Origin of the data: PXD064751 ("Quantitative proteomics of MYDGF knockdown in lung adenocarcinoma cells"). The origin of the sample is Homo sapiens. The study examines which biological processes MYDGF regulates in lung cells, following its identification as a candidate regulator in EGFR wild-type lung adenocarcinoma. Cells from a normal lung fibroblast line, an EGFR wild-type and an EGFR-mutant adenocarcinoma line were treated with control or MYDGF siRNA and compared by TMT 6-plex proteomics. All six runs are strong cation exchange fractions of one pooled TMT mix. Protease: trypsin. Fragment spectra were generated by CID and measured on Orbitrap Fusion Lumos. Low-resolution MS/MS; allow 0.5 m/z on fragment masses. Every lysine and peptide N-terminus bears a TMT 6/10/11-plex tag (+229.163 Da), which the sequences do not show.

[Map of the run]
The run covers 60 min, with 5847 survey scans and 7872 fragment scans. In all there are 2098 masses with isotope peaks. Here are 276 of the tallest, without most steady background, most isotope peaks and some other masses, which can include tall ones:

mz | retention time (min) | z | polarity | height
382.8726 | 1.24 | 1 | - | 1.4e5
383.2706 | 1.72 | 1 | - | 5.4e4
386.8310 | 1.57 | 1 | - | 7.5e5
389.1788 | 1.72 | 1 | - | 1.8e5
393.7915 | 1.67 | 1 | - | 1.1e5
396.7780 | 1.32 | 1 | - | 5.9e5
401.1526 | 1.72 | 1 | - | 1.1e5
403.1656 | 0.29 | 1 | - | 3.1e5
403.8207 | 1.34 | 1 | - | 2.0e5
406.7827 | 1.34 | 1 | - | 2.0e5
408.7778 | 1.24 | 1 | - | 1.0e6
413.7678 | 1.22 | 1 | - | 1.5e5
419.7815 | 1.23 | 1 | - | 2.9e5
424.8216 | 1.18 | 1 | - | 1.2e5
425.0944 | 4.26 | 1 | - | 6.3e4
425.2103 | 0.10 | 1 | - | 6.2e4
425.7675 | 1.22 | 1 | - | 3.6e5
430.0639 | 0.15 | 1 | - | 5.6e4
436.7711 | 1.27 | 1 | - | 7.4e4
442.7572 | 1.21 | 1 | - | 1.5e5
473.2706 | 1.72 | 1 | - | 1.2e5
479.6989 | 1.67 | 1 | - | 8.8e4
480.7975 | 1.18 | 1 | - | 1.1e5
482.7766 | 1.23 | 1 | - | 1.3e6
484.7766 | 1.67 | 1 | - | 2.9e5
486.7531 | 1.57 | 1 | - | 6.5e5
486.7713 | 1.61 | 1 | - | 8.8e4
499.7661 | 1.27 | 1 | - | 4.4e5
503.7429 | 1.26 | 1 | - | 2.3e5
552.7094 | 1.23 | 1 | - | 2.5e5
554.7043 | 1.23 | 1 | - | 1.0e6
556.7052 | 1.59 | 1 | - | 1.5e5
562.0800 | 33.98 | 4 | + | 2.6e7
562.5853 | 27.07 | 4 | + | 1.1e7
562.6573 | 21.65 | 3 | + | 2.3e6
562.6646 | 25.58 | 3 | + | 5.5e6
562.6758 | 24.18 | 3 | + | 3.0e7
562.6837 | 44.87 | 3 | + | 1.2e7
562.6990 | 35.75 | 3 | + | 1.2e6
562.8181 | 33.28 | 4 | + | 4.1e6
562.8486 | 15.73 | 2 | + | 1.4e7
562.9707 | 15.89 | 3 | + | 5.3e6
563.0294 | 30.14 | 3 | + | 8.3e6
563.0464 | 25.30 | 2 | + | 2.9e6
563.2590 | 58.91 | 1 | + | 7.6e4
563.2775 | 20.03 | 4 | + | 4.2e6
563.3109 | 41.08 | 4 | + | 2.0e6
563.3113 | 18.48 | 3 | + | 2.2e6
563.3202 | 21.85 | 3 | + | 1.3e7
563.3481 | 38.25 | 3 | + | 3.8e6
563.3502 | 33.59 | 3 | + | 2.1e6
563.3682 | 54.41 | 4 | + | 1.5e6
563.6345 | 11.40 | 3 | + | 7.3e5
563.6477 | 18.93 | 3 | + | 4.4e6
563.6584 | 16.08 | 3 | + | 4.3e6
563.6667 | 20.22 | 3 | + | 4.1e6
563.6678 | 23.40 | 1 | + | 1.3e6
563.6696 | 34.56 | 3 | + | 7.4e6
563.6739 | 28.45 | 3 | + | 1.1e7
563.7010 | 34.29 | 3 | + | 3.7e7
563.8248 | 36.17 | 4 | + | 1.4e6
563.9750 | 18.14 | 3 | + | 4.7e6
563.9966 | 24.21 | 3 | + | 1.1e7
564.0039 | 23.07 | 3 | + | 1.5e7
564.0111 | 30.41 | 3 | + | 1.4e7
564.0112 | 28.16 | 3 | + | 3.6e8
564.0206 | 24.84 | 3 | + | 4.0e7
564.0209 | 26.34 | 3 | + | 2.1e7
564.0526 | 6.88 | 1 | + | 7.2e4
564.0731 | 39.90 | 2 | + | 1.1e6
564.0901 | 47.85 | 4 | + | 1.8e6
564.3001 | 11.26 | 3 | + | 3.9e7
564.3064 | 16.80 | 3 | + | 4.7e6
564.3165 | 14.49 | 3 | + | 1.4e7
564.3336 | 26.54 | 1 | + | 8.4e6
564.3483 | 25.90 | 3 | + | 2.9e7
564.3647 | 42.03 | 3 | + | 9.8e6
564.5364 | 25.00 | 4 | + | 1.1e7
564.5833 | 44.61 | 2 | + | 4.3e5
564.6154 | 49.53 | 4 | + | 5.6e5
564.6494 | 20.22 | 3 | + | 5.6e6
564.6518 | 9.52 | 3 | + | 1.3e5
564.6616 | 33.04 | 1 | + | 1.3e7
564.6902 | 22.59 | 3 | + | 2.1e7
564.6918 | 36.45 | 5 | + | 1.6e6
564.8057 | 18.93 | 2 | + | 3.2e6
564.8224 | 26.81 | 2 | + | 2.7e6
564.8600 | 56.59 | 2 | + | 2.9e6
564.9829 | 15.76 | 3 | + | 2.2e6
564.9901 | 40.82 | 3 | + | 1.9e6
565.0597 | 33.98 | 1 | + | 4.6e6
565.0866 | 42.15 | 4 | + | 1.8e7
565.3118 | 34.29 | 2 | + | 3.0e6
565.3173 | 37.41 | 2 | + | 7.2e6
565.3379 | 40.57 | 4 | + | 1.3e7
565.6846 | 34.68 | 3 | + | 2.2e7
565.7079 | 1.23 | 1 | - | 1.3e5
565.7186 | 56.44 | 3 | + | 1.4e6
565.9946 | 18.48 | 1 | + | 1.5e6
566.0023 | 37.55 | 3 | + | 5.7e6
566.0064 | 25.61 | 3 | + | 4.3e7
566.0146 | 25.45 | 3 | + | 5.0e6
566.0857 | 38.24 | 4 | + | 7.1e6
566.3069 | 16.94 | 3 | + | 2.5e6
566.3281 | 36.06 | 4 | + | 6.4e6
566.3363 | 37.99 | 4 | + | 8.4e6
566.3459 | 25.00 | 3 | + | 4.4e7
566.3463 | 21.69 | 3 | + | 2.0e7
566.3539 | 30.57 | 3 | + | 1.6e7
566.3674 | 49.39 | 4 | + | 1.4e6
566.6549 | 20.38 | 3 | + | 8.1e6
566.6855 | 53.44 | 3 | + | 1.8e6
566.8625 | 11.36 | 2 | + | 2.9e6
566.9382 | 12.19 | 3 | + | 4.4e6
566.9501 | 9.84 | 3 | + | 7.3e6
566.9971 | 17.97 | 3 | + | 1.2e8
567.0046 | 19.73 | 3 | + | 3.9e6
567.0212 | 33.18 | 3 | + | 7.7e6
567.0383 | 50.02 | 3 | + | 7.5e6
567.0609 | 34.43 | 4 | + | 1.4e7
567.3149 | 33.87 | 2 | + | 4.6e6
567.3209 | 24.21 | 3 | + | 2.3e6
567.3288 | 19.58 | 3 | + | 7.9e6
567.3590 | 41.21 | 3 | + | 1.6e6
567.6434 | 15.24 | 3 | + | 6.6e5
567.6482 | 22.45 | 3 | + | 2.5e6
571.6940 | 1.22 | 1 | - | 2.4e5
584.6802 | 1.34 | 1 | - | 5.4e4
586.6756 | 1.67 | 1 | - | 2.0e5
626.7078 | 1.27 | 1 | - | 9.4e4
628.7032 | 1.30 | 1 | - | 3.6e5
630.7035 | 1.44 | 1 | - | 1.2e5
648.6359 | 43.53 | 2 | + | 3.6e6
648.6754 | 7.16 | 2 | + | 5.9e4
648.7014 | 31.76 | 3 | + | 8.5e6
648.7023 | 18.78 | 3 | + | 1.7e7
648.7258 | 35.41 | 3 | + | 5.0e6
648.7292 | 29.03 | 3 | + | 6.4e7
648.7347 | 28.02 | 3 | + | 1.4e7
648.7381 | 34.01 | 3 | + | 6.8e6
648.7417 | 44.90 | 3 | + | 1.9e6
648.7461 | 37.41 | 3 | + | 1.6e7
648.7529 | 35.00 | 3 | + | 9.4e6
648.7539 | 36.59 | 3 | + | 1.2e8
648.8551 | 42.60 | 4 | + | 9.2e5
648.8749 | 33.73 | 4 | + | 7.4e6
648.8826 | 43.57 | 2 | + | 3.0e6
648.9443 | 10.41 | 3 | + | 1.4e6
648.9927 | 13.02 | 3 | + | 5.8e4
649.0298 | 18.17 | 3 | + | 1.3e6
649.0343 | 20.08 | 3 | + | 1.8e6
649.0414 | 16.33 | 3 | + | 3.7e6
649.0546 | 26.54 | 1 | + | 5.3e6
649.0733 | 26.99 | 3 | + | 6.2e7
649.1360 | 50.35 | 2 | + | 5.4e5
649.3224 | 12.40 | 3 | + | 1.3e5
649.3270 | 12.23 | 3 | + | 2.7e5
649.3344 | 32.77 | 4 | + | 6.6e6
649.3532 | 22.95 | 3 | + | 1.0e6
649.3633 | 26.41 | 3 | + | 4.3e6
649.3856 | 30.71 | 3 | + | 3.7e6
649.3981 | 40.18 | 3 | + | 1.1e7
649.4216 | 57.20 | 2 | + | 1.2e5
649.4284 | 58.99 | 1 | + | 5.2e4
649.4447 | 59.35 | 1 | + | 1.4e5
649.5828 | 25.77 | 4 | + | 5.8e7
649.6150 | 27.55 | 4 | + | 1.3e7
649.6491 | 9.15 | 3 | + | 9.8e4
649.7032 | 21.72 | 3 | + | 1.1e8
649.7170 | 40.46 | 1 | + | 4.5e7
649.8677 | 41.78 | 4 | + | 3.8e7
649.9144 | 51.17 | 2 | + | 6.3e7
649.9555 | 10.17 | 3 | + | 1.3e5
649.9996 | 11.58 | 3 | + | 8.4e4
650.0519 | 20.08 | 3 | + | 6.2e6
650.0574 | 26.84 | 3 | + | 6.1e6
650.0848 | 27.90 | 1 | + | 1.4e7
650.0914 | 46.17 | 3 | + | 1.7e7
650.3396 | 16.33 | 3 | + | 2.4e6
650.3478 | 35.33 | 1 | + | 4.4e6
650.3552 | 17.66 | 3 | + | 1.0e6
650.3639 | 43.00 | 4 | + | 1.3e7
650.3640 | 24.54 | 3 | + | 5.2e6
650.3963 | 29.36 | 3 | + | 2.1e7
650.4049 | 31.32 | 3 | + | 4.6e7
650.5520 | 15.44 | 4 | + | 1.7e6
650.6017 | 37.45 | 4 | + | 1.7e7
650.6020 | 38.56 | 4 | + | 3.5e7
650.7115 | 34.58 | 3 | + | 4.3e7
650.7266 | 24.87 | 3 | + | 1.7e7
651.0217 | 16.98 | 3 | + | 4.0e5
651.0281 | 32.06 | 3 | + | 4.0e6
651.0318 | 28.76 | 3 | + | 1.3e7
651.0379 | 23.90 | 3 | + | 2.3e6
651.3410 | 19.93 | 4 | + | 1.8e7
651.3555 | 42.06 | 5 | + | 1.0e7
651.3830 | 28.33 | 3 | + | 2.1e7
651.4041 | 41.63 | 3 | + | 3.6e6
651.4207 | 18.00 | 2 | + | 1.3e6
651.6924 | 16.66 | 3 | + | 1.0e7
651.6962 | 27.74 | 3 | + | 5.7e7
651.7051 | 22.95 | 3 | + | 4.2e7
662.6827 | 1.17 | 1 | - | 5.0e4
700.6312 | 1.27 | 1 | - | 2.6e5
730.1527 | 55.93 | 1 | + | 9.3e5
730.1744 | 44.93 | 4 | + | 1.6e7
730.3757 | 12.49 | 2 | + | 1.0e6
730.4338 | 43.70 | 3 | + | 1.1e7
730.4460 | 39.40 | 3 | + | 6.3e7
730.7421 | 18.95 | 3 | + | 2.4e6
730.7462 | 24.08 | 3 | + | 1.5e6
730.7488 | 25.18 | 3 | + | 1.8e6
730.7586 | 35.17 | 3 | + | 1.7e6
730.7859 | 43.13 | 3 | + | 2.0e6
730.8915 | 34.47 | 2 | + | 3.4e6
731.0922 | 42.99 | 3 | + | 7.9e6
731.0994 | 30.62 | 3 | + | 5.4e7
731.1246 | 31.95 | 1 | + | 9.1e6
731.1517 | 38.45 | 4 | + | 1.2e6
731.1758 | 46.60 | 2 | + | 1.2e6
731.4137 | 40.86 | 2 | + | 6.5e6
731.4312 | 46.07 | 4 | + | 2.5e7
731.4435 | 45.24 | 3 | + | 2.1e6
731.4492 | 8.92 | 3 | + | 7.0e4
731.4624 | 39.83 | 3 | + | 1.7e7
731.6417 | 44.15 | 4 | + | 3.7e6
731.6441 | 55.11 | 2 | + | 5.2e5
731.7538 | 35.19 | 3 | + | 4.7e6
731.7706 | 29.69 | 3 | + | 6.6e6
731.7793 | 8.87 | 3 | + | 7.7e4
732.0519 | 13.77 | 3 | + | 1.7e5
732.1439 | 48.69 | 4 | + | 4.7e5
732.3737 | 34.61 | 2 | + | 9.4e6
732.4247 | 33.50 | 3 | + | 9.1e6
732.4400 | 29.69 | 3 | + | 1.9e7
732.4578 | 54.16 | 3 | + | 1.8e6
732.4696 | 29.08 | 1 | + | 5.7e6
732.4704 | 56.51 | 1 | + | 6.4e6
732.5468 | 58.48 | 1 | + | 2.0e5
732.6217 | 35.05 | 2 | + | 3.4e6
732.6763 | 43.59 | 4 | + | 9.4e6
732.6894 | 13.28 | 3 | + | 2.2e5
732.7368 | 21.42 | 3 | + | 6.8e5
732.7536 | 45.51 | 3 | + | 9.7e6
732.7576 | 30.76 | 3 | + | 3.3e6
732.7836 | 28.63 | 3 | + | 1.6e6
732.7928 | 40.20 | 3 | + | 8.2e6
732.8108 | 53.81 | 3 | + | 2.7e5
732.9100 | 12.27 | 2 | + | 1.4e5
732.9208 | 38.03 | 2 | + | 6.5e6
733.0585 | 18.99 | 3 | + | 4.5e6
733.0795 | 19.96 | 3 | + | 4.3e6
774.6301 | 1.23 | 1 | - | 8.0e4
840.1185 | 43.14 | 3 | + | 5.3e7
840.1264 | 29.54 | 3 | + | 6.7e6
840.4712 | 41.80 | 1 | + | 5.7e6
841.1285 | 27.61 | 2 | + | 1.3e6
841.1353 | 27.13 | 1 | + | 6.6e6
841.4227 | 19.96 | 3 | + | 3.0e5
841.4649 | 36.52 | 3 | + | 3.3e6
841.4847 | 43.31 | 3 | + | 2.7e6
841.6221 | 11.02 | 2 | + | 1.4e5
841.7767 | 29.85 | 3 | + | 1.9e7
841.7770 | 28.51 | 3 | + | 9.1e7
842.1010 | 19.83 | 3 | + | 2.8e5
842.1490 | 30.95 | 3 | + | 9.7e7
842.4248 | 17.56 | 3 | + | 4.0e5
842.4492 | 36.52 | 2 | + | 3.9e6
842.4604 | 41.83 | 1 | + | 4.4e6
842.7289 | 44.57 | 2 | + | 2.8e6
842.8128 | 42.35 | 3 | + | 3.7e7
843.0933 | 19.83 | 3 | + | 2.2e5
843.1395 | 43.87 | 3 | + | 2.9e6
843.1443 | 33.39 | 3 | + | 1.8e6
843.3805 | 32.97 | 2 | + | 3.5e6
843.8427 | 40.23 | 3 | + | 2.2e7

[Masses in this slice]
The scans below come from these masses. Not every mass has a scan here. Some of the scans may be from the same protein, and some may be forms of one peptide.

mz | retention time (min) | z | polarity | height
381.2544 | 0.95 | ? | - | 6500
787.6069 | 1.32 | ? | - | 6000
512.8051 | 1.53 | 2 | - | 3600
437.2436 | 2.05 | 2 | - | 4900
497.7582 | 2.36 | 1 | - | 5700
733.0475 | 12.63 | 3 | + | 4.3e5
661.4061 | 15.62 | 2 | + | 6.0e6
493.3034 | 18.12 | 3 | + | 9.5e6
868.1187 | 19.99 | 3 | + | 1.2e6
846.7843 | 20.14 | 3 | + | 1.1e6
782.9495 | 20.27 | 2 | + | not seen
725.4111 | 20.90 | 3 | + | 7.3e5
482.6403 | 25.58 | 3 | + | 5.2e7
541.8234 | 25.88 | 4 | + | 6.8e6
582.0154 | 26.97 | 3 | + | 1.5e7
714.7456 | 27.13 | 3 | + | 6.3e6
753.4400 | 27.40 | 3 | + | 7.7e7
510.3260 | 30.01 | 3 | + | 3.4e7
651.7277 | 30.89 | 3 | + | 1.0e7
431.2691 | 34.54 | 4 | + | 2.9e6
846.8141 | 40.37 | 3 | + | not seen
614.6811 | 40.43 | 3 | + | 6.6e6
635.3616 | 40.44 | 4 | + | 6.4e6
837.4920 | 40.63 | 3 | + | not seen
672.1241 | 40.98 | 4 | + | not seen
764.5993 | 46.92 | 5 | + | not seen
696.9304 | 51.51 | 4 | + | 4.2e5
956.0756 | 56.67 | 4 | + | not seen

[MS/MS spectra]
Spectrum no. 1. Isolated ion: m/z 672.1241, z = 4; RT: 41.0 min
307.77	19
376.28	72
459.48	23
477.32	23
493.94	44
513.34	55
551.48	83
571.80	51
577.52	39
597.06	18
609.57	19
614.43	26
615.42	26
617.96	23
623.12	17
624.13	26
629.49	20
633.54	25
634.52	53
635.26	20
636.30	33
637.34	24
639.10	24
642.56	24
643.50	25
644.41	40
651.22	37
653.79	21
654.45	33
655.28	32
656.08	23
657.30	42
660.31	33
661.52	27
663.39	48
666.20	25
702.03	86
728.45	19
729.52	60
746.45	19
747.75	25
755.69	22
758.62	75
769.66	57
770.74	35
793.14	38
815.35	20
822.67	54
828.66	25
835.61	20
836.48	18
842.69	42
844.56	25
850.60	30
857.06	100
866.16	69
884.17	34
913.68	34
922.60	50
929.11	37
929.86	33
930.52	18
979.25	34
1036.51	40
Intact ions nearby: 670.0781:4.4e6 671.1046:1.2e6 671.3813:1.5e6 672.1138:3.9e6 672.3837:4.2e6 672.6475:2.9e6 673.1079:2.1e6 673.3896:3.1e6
Ranked matches:
#1 FRGALPDDTEALQSLIDTHK, high
Protein: Microtubule-actin cross-linking factor 1, isoforms 1/2/3/4/5 (MACF1, Q9UPN3)
Explained peaks: y3++ = 307.77, y1 = 376.28, b7++ = 493.94, y2 = 513.34, b8++ = 551.48, y3 = 614.43, y9++ = 642.56, b4-H2O = 643.50, b11++ = 702.03, y4 = 729.52, b12++ = 758.62, y12++ = 793.14, b13++ = 822.67, y5 = 842.69, y13++ = 850.60, b14++ = 866.16, b15++ = 922.60, b16++ = 979.25, b17++ = 1036.51

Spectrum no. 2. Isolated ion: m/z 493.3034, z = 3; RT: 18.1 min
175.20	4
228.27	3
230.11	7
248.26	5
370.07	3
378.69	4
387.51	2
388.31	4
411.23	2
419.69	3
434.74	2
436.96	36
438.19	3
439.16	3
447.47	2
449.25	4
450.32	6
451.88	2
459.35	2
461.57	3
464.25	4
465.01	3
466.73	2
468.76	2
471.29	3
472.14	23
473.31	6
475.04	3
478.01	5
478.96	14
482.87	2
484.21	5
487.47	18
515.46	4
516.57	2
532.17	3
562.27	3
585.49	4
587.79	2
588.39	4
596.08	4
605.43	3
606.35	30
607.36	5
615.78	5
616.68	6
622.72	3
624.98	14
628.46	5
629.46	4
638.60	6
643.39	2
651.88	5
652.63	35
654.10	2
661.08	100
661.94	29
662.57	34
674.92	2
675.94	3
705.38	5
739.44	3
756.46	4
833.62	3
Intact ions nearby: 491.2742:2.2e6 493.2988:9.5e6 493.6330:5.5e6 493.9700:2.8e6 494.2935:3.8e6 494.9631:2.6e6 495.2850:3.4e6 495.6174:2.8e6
Ranked matches:
#1 GTW(diox)VQLKR, fairly high
Protein: Large ribosomal subunit protein eL21 (RPL21, P46778)
Explained peaks: y1 = 175.20, b2 = 388.31, y5++ = 436.96, prec-H2O+++ = 487.47, b3 = 606.35, b3 M+1 = 607.36, b7++ = 652.63, b4 = 705.38

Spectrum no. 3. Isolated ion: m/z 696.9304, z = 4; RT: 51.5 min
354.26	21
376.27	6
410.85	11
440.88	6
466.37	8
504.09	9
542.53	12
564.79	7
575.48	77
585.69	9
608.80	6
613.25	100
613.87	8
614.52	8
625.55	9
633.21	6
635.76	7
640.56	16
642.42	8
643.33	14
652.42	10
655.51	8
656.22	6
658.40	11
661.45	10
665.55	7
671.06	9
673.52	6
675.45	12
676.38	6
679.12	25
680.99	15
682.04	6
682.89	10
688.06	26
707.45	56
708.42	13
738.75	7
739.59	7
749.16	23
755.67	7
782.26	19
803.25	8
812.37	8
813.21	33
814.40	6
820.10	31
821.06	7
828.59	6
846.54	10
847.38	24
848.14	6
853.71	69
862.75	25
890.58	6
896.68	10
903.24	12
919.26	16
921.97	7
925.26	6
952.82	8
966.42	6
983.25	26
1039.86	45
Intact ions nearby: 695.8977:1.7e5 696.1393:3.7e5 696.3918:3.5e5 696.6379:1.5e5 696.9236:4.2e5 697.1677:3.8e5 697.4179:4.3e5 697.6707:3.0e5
Ranked matches:
#1 KALEAAQIIIDVLQLPM(ox)SK, high
Protein: Pseudouridine-5'-phosphatase (PUDP, Q08623)
Explained peaks: y4++ = 354.26, y1 = 376.27, y5++ = 410.85, b8++ = 642.42, b2 = 658.40, y4 = 707.45, y4 M+1 = 708.42, b10++ = 755.67, b11++ = 813.21, y5 = 820.10, y5 M+1 = 821.06, b12-H2O++ = 853.71, b12++ = 862.75, b13++ = 919.26, b14++ = 983.25, b15++ = 1039.86

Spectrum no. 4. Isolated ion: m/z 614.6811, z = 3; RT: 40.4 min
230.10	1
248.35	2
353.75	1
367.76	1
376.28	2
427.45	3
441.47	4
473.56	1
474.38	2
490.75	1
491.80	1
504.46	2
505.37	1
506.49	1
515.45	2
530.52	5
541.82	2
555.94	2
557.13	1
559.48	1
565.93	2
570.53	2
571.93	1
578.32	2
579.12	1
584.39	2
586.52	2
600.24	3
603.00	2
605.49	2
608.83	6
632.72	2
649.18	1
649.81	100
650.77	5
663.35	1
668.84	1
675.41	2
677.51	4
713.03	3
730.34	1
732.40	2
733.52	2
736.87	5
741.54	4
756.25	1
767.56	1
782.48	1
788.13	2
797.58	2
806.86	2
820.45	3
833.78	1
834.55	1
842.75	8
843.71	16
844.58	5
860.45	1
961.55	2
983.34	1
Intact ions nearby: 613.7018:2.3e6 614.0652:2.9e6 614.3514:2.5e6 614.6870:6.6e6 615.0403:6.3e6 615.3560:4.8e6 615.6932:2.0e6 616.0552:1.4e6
Ranked matches:
#1 KFFTQGWAGWR, high
Protein: A-kinase anchor protein 12 (AKAP12, Q02952)
Explained peaks: b3++ = 441.47, b5++ = 555.94, b6++ = 584.39, prec-H2O+++ = 608.83, b7++ = 677.51, b8++ = 713.03, y6 = 732.40, b9++ = 741.54, y8 = 961.55

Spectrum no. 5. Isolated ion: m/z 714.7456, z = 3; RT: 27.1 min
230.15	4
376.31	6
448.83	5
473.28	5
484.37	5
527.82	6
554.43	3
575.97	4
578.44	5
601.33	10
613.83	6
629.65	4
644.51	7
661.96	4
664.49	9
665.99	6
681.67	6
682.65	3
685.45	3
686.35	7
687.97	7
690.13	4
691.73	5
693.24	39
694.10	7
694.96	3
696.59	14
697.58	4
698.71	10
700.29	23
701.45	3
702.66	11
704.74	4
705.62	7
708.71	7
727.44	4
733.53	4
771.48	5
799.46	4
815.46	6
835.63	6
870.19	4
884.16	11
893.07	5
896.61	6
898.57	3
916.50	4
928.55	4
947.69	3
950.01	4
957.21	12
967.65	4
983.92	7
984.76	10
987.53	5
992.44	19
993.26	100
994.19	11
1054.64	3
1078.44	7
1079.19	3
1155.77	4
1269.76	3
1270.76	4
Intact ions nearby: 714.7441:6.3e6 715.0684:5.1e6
Ranked matches:
#1 GWQDVTATSAYKK, high
Protein: Isoform 2 of Tumor protein D52 (TPD52, P55327-2) (or a close relative)
Explained peaks: y1 = 376.31, b2 = 473.28, y6++ = 578.44, b3 = 601.33, y8++ = 664.49, b11-H2O++ = 696.59, y2 = 733.53, y10++ = 771.48, b5 = 815.46, y11++ = 835.63, b12++ = 884.16, y3 = 896.61, b6 = 916.50, y12++ = 928.55, y4 = 967.65, b7 = 987.53, y5 = 1054.64, y6 = 1155.77

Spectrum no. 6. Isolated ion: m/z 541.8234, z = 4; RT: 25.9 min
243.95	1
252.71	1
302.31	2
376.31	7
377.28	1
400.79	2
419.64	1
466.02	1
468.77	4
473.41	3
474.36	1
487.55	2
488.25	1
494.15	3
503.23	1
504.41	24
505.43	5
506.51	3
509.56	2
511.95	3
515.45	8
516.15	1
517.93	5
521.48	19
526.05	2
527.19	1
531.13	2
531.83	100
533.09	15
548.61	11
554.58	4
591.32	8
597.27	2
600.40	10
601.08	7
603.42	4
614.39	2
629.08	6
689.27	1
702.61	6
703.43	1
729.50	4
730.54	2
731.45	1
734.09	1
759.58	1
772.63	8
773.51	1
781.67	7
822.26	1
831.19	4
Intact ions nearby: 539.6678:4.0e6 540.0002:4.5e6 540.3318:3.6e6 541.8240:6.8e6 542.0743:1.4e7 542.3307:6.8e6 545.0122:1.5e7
Ranked matches:
#1 GDIVDIKGM(ox)GTVQK, high
Protein: Large ribosomal subunit protein eL21 (RPL21, P46778)
Explained peaks: y3++ = 302.31, y1 = 376.31, y1 M+1 = 377.28, y2 = 504.41, y2 M+1 = 505.43, b3 = 515.45, b7++ = 600.40, y3 = 603.42, b4 = 614.39, b8++ = 629.08, b9++ = 702.61, b5 = 729.50, b5 M+1 = 730.54, b11++ = 781.67, b12++ = 831.19

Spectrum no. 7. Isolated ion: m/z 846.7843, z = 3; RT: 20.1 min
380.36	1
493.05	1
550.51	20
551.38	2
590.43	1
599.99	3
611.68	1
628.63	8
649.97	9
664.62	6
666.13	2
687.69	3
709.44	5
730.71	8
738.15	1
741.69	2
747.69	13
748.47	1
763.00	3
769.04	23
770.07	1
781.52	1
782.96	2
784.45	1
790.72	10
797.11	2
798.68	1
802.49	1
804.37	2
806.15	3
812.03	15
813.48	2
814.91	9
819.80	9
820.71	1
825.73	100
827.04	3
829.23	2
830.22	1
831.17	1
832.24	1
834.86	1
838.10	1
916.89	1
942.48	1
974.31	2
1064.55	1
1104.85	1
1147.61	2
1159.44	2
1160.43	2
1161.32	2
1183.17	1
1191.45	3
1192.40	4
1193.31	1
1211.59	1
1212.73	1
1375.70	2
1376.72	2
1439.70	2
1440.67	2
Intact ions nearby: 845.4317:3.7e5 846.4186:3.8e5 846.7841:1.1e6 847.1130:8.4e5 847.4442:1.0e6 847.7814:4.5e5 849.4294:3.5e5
Ranked matches:
#1 TKAPQDVEM(ox)KDLEDES, high
Protein: Uncharacterized protein C11orf98 (C11orf98, E9PRG8)
Explained peaks: b6++ = 550.51, b7++ = 599.99, b11+++ = 649.97, b8++ = 664.62, b12+++ = 687.69, b14+++ or y11-H2O++ = 769.04, b15+++ = 812.03, y10 = 1439.70, y10 M+1 = 1440.67

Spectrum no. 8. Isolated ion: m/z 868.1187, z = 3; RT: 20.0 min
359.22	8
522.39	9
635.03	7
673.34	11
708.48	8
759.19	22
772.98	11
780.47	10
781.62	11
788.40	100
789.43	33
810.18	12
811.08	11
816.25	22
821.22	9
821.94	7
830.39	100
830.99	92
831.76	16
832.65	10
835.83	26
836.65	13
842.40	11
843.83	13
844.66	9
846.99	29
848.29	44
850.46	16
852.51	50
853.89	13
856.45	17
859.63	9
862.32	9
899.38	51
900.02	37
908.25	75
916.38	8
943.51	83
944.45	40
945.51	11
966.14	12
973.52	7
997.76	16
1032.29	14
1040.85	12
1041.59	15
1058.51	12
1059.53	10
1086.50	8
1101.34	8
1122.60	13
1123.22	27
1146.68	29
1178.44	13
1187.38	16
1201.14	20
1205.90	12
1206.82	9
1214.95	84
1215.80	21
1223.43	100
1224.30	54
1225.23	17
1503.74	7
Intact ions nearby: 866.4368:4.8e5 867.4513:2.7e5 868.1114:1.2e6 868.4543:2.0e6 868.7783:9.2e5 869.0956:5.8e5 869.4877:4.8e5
Ranked matches:
#1 EGQEDQGLTKDYGNSPLHR, high
Protein: Polypyrimidine tract-binding protein 1 (PTBP1, P26599)
Explained peaks: b1 = 359.22, y4 = 522.39, b4 = 673.34, y10++ = 708.48, y11++ = 759.19, b10++ = 772.98, y7 = 780.47, b5 = 788.40, b5 M+1 = 789.43, b18+++ = 810.18, b11++ = 830.39, y13++ = 843.83, prec-H2O+++ = 862.32, y14++ = 908.25, b6 = 916.38, y8 = 943.51, y8 M+1 = 944.45, b7 = 973.52, b14++ = 997.76, b15-H2O++ = 1032.29, b15++ = 1040.85, y9 = 1058.51, y9 M+1 = 1059.53, b8 = 1086.50, y18++ = 1122.60, b9 = 1187.38, b18++ = 1214.95

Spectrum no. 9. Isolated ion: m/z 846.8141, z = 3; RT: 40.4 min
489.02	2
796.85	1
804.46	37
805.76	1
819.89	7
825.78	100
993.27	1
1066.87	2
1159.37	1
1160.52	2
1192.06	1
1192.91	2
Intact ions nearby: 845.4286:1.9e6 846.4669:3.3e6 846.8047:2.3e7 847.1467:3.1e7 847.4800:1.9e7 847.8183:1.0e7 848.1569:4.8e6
Ranked matches:
#1 LIQLM(ox)EEIM(ox)AEKENK, low
Protein: Probable ATP-dependent RNA helicase DDX17 (DDX17, Q92841), if the peptide is right
Explained peaks: no assignments

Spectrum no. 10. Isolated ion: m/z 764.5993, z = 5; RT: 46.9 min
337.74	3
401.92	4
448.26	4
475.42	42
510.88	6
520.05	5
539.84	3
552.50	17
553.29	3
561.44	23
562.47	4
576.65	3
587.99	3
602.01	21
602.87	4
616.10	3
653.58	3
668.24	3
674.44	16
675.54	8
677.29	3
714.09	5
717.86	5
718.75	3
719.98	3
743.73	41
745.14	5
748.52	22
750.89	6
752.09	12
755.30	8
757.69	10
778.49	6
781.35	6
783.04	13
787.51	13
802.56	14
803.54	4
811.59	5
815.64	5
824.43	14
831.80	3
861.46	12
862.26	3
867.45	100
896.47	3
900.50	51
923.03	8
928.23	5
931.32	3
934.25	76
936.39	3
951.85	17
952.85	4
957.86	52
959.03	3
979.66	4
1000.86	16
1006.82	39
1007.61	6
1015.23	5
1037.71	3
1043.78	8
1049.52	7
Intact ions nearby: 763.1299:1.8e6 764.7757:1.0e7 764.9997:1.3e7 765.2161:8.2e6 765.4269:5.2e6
Ranked matches:
#1 M(ox)ALLQM(ox)ATVEEAIQALIDLHNYNLGENHHLR, high
Protein: Polypyrimidine tract-binding protein 2 (PTBP2, Q9UKA9)
Explained peaks: b2 = 448.26, b6++ = 475.42, b3 = 561.44, b4 = 674.44, b4 M+1 = 675.54, y19+++ = 757.69, y6-H2O = 787.51, b5 = 802.56, b5 M+1 = 803.54, y21+++ = 824.43, y22+++ = 867.45, y23+++ = 900.50, y24+++ = 934.25, y25+++ = 957.86, y26+++ = 1006.82, y17++ = 1015.23

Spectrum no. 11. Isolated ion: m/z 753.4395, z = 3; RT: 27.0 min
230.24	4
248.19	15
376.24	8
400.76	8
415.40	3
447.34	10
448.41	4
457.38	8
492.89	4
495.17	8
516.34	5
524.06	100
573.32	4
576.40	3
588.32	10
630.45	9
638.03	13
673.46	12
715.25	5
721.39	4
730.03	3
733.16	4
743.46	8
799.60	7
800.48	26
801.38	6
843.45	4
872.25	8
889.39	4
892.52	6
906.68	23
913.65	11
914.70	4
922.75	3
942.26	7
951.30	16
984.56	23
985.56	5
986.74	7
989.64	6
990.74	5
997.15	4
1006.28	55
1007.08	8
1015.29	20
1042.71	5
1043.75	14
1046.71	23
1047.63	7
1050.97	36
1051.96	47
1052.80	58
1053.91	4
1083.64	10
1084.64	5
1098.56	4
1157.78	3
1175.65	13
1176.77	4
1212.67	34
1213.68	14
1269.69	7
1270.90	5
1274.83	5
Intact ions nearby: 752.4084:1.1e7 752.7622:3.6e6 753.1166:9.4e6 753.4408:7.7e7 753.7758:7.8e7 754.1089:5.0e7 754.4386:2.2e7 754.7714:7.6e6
Ranked matches: not identified

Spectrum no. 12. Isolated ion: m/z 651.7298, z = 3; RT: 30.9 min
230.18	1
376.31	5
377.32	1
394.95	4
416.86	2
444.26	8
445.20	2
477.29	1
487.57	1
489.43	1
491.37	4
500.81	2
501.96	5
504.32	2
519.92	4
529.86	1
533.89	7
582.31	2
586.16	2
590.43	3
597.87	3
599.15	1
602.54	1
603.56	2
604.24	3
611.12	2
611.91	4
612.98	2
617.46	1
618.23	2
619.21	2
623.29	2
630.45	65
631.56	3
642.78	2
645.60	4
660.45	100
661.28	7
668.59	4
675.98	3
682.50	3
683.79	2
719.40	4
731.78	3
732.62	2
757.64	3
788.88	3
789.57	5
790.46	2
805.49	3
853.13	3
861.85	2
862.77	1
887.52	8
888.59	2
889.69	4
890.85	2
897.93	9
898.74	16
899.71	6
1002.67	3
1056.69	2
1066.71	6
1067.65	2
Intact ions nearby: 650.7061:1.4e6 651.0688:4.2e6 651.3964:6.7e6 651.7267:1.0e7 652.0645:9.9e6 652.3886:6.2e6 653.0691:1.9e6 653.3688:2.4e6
Ranked matches:
#1 LRM(ox)PPLIPAEVDK, fairly high
Protein: Microtubule-actin cross-linking factor 1, isoforms 1/2/3/4/5 (MACF1, Q9UPN3)
Explained peaks: y1 = 376.31, y1 M+1 = 377.32, y6++ = 444.26, y2 = 491.37, b7++ = 533.89, y3 = 590.43, b10++ = 682.50, b12++ = 789.57, y6 = 887.52, y6 M+1 = 888.59, b7 = 1066.71, b7 M+1 = 1067.65

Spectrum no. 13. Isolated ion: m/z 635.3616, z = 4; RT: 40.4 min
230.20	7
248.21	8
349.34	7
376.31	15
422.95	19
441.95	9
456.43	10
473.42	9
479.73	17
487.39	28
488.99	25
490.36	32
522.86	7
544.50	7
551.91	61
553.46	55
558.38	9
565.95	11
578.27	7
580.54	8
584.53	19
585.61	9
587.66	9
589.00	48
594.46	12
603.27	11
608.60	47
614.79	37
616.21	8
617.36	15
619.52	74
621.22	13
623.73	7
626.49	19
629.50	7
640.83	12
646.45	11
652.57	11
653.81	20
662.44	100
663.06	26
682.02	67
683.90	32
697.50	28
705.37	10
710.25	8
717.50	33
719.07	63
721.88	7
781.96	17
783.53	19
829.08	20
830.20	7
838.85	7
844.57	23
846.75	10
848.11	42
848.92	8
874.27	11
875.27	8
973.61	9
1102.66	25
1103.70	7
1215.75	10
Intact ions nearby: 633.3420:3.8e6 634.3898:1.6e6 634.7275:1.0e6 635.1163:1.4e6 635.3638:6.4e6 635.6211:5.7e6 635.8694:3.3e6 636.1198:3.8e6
Ranked matches:
#1 LIQLM(ox)EEIM(ox)AEKENK, high
Protein: Probable ATP-dependent RNA helicase DDX17 (DDX17, Q92841)
Explained peaks: b4++ = 349.34, y1 = 376.31, b5++ = 422.95, b2 = 456.43, y4++ = 488.99, y2 = 490.36, y9+++ = 522.86, b7++ = 551.91, y5++ = 553.46, y10+++ = 565.95, b3 = 584.53, b3 M+1 = 585.61, y6++ = 589.00, b8++ = 608.60, y11+++ = 614.79, y3 = 619.52, y12+++ = 652.57, y7++ = 662.44, b9++ = 682.02, b4 = 697.50, b10++ = 717.50, y8++ = 719.07, b11++ = 781.96, y9++ = 783.53, b5 = 844.57, y10++ = 848.11, b6 = 973.61, b7 = 1102.66, b7 M+1 = 1103.70, b8 = 1215.75

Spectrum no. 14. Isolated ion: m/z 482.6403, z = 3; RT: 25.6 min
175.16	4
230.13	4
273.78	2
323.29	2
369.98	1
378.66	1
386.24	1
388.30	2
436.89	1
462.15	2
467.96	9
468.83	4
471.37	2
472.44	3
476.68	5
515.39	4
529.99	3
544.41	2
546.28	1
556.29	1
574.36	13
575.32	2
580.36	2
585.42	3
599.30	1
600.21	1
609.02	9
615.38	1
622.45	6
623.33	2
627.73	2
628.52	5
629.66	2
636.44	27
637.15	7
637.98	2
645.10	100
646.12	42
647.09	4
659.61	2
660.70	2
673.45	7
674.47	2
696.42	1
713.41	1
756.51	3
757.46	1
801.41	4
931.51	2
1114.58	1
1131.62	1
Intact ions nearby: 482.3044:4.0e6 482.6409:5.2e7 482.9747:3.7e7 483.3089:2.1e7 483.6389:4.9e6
Against scan 2, this peptide measures about 31.99 Da lighter. The peaks in common include that scan's y1. Moved by the same mass, divided by the ion's charge: scan 2's b3 to 574.36, b4 to 673.45, b7++ to 636.44.
Ranked matches:
#1 GTWVQLKR, high
Protein: Large ribosomal subunit protein eL21 (RPL21, P46778)
Explained peaks: y1 = 175.16, y3++ = 323.29, prec-H2O+++ = 476.68, y2-NH3 = 515.39, y6++ = 529.99, b3 = 574.36, b3 M+1 = 575.32, y7++ = 580.36, y3-NH3 = 628.52, y3-NH3 M+1 = 629.66, b7++ = 636.44, b4 = 673.45, b4 M+1 = 674.47, y4-NH3 = 756.51, y4-NH3 M+1 = 757.46, b5 = 801.41

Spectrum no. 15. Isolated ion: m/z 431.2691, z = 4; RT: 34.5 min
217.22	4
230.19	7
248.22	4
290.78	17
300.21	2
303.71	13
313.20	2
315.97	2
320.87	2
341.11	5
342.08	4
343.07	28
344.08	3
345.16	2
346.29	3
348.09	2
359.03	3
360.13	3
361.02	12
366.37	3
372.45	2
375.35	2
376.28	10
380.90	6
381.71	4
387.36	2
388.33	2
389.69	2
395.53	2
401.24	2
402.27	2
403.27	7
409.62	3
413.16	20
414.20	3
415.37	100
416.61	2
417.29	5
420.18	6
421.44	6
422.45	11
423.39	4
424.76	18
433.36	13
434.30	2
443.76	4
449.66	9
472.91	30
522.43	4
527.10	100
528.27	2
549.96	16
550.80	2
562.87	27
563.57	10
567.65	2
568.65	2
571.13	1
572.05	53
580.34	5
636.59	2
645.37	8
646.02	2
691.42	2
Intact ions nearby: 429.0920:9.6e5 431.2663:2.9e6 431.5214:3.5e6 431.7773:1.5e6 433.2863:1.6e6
Ranked matches:
#1 RFVNVVPTFGK, fairly high
Protein: Ubiquitin-like FUBI-ribosomal protein eS30 fusion protein (FAU, P62861)
Explained peaks: y3++ = 290.78, y1 = 376.28, y5++ = 389.69, y2-H2O = 415.37, y2 = 433.36, y2 M+1 = 434.30, b6++ = 472.91, b8-H2O++ = 562.87, b8++ = 572.05, y3 = 580.34, b9++ = 645.37

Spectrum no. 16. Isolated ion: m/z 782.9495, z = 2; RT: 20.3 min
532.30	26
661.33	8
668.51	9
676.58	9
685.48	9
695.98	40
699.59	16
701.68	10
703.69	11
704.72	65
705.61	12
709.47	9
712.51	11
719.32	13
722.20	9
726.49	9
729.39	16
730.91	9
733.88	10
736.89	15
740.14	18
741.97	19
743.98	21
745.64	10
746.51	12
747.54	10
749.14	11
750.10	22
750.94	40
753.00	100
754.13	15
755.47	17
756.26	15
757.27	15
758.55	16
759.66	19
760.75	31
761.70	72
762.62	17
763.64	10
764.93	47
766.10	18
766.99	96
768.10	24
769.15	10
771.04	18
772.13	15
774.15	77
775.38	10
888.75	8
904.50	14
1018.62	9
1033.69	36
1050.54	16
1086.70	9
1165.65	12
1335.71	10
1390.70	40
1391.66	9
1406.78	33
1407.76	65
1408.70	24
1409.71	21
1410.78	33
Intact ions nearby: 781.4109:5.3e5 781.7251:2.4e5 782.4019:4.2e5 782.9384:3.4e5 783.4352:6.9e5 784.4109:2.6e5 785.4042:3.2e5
Ranked matches:
#1 GLFKENNER, fairly high
Protein: Integrin alpha-2 (ITGA2, P17301)
Explained peaks: y4 = 532.30, y5 = 661.33, b8++ = 695.98, prec-H2O++ = 774.15, b4 = 904.50, y6 = 1018.62, b5 = 1033.69, y7 = 1165.65, b8 = 1390.70, b8 M+1 = 1391.66

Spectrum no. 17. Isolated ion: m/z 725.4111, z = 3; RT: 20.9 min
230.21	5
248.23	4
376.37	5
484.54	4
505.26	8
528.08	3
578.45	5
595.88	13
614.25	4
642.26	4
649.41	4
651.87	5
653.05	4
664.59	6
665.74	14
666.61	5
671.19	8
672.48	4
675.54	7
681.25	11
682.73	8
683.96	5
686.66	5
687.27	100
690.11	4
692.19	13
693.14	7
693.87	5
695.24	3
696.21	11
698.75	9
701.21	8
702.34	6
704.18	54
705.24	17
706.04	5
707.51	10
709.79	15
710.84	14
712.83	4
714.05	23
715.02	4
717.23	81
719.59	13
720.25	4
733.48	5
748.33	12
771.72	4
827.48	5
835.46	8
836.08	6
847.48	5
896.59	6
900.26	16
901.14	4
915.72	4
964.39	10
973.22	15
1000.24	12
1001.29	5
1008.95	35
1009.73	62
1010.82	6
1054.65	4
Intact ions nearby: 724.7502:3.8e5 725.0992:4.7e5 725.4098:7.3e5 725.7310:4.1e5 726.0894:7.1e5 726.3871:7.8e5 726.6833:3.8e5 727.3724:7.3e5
Compared with scan 5, the neutral mass is about 32.00 Da heavier. Shared peaks include scan 5's y1, y2, y3, y5, y6++, y8++, y10++ and y11++. Shifted by that mass, divided by the ion's charge: that scan's b2 to 505.26, b5 to 847.48, b12++ to 900.26.
Ranked matches:
#1 GW(diox)QDVTATSAYKK, fairly high
Protein: Isoform 2 of Tumor protein D52 (TPD52, P55327-2) (or a close relative)
Explained peaks: y1 = 376.37, b2 = 505.26, y6++ = 578.45, y8++ = 664.59, y9++ = 714.05, prec-H2O+++ = 719.59, y2 = 733.48, b4 = 748.33, y10++ = 771.72, y11++ = 835.46, b5 = 847.48, y3 = 896.59, b12++ = 900.26, y5 = 1054.65

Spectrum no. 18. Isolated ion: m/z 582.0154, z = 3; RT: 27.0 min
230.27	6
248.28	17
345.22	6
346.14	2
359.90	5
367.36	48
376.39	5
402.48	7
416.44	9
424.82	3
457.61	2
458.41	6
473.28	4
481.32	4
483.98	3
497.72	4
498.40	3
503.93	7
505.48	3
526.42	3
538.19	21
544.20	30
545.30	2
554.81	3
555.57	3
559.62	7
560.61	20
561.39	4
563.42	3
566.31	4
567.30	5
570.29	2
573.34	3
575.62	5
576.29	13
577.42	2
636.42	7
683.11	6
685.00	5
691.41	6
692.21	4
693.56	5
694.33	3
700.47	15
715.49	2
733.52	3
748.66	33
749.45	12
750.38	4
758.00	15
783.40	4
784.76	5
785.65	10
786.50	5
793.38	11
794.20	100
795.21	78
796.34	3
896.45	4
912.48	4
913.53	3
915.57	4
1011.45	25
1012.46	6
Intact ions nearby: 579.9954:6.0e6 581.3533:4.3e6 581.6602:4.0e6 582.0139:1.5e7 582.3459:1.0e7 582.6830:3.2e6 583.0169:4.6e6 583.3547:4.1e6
Ranked matches:
#1 DQYFLDKK, high
Protein: Structural maintenance of chromosomes protein 3 (SMC3, Q9UQE7)
Explained peaks: b1 = 345.22, y2++ = 367.36, y1 = 376.39, b2 = 473.28, y4++ = 481.32, prec-H2O+++ = 576.29, b7++ = 685.00, y7++ = 700.47, y2 = 733.52, b4 = 783.40, b5 = 896.45, b6 = 1011.45, b6 M+1 = 1012.46

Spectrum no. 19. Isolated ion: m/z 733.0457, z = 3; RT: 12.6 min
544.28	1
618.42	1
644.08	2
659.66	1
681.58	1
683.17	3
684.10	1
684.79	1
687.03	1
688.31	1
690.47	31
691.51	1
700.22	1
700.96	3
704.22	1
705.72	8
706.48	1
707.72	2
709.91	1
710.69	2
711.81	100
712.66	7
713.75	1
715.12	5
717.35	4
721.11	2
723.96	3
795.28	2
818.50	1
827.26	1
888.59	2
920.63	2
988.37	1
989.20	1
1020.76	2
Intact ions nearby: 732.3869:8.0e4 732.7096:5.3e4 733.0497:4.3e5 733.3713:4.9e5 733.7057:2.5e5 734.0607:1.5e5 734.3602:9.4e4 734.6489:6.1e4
Ranked matches:
#1 QGEM(ox)REM(ox)QQLSGGQK, fairly high
Protein: Structural maintenance of chromosomes protein 3 (SMC3, Q9UQE7)
Explained peaks: b9++ = 690.47, y5 = 705.72, y14++ = 920.63

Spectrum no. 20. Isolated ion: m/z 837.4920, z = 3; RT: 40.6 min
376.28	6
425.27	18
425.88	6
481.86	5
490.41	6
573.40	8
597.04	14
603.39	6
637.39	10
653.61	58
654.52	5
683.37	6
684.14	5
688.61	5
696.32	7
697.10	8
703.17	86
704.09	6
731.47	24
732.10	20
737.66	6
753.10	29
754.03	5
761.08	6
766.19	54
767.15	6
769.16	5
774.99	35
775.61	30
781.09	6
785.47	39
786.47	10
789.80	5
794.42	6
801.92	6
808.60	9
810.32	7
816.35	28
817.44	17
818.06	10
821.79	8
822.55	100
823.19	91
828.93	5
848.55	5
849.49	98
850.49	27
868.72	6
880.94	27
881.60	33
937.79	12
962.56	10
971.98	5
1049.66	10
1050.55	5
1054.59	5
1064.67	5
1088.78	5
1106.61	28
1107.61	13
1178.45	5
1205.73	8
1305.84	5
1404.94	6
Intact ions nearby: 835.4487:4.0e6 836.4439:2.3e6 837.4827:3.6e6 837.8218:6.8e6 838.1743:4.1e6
Ranked matches:
#1 KLYESLLVGSLPDM(ox)NK, high
Protein: Glycogen [starch] synthase, muscle (GYS1, P13807)
Explained peaks: y1 = 376.28, y5++ = 425.27, y6++ = 481.86, y2 = 490.41, b6++ = 597.04, y9++ = 603.39, y3 = 637.39, b7++ = 653.61, b8++ = 703.17, b9++ = 731.47, b10-H2O++ = 766.19, b10++ = 774.99, b11-H2O++ = 822.55, y5 = 849.49, y5 M+1 = 850.49, b13++ = 937.79, y6 = 962.56, y7 = 1049.66, y7 M+1 = 1050.55, y8 = 1106.61, y8 M+1 = 1107.61, y9 = 1205.73, b7 = 1305.84, b8 = 1404.94

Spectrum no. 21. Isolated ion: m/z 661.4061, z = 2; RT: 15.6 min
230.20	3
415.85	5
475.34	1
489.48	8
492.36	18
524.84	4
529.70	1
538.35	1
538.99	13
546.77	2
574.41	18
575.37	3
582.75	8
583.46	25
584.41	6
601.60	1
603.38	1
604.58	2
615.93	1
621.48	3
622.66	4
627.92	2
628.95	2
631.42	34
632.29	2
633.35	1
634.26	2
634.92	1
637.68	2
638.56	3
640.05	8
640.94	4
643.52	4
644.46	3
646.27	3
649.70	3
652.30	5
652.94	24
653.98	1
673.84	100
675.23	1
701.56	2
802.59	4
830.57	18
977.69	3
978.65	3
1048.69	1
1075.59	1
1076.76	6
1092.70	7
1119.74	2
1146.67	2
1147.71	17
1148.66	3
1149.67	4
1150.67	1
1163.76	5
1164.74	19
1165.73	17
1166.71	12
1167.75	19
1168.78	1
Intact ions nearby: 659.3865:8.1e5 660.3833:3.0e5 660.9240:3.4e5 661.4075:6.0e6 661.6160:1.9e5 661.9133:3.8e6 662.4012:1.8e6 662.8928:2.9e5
Ranked matches:
#1 NKEFVAR, high
Protein: DNA-dependent protein kinase catalytic subunit (PRKDC, P78527)
Explained peaks: y4 = 492.36, b5++ = 538.99, b6++ = 574.41, y5 = 621.48, a2 = 673.84, b2 = 701.56, a3 = 802.59, b3 = 830.57, b4 = 977.69, b5 = 1076.76, b6 = 1147.71, b6 M+1 = 1148.66

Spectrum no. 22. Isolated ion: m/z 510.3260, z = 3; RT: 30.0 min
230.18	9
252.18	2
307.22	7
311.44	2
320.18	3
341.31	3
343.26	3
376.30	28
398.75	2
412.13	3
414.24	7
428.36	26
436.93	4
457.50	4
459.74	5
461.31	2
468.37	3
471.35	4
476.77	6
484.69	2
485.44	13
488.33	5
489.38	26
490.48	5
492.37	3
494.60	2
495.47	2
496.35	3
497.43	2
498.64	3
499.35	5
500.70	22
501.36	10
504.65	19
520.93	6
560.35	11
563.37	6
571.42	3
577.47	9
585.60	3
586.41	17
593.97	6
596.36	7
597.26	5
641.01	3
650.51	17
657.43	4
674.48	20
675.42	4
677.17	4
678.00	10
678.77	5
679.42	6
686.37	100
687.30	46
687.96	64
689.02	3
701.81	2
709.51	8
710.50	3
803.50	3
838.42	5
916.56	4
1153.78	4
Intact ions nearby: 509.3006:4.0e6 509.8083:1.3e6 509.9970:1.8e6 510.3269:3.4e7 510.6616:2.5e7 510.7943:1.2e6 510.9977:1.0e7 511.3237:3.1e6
Ranked matches:
#1 LNRIENALK, high
Protein: Signal recognition particle subunit SRP72 (SRP72, O76094)
Explained peaks: b1 = 343.26, y1 = 376.30, b5++ = 428.36, b2 = 457.50, y2-H2O = 471.35, b6++ = 485.44, y2 = 489.38, y2 M+1 = 490.48, prec-H2O+++ = 504.65, b7++ = 520.93, y3 = 560.35, b8++ = 577.47, y8++ = 593.97, b3-NH3 = 596.36, y4 = 674.48, y4 M+1 = 675.42, y5 = 803.50, y6 = 916.56, b8 = 1153.78

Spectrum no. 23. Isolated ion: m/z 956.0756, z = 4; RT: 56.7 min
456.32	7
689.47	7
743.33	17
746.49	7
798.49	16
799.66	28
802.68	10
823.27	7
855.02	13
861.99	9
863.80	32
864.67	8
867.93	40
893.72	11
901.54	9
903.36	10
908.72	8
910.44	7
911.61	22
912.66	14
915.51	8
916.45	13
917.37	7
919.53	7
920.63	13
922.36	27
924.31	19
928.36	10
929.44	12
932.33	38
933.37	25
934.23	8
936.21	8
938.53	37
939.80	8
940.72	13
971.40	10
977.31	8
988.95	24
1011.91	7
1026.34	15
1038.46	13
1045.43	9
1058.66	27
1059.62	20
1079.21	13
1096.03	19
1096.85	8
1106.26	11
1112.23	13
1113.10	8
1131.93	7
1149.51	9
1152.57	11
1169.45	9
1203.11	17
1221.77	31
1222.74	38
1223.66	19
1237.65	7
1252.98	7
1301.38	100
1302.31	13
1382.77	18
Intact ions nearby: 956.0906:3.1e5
Ranked matches:
#1 IIVENLFYPVTLDVLHQIFSKFGTVLK, high
Protein: Polypyrimidine tract-binding protein 1 (PTBP1, P26599)
Explained peaks: b2 = 456.32, y4 = 689.47, y5 = 746.49, b5 = 798.49, y10++ = 799.66, y11++ = 863.80, y19+++ = 867.93, y6 = 893.72, b6 = 911.61, b6 M+1 = 912.66, y12++ = 932.33, y13++ = 988.95, y14++ = 1038.46, b7 = 1058.66, b7 M+1 = 1059.62, y15++ = 1096.03, b26+++ = 1149.51, y16++ = 1152.57, b18++ = 1169.45, y17++ = 1203.11, b8 = 1221.77, y20++ = 1382.77

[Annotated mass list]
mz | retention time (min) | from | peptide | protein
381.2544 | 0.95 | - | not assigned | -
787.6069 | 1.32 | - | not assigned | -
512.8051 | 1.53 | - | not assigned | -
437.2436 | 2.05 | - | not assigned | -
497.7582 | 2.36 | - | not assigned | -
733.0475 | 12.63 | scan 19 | QGEM(ox)REM(ox)QQLSGGQK | SMC3
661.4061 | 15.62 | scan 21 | NKEFVAR | PRKDC
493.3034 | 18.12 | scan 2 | GTW(diox)VQLKR | RPL21
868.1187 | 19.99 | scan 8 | EGQEDQGLTKDYGNSPLHR | PTBP1
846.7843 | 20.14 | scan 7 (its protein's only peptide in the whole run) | TKAPQDVEM(ox)KDLEDES | C11orf98 (rests on one peptide)
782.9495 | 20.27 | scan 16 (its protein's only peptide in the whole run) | GLFKENNER | ITGA2 (rests on one peptide)
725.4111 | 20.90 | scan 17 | GW(diox)QDVTATSAYKK | TPD52 (or a close relative)
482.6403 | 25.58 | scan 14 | GTWVQLKR | RPL21
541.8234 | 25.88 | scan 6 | GDIVDIKGM(ox)GTVQK | RPL21
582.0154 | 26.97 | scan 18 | DQYFLDKK | SMC3
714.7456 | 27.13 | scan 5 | GWQDVTATSAYKK | TPD52 (or a close relative)
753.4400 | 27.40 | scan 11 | not assigned | -
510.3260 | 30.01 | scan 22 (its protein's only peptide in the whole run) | LNRIENALK | SRP72 (rests on one peptide)
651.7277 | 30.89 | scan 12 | LRM(ox)PPLIPAEVDK | MACF1
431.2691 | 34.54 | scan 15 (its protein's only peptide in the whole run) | RFVNVVPTFGK | FAU (rests on one peptide)
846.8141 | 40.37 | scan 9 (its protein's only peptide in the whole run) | LIQLM(ox)EEIM(ox)AEKENK (uncertain) | DDX17, if the peptide is right (rests on one peptide)
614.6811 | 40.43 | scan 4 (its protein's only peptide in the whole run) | KFFTQGWAGWR | AKAP12 (rests on one peptide)
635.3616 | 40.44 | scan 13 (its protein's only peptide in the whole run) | LIQLM(ox)EEIM(ox)AEKENK | DDX17 (rests on one peptide)
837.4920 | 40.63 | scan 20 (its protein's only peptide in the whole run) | KLYESLLVGSLPDM(ox)NK | GYS1 (rests on one peptide)
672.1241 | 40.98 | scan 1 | FRGALPDDTEALQSLIDTHK | MACF1
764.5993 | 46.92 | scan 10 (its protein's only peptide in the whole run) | M(ox)ALLQM(ox)ATVEEAIQALIDLHNYNLGENHHLR | PTBP2 (rests on one peptide)
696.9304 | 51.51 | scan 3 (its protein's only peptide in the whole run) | KALEAAQIIIDVLQLPM(ox)SK | PUDP (rests on one peptide)
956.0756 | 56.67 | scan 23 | IIVENLFYPVTLDVLHQIFSKFGTVLK | PTBP1

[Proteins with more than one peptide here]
- Scans 1 and 12: 2 peptides of Microtubule-actin cross-linking factor 1, isoforms 1/2/3/4/5 (MACF1, Q9UPN3). These scans cover residues 5914-5926 and 6794-6813 of its 7388 residues.
- Scans 2, 6 and 14: 2 peptides of Large ribosomal subunit protein eL21 (RPL21, P46778). These scans cover residues 37-50 and 123-130 of its 160 residues.
- Scans 8 and 23: 2 peptides of Polypyrimidine tract-binding protein 1 (PTBP1, P26599). These scans cover residues 186-212 and 445-463 of its 557 residues.
- Scans 18 and 19: 2 peptides of Structural maintenance of chromosomes protein 3 (SMC3, Q9UQE7). These scans cover residues 107-114 and 1106-1120 of its 1217 residues.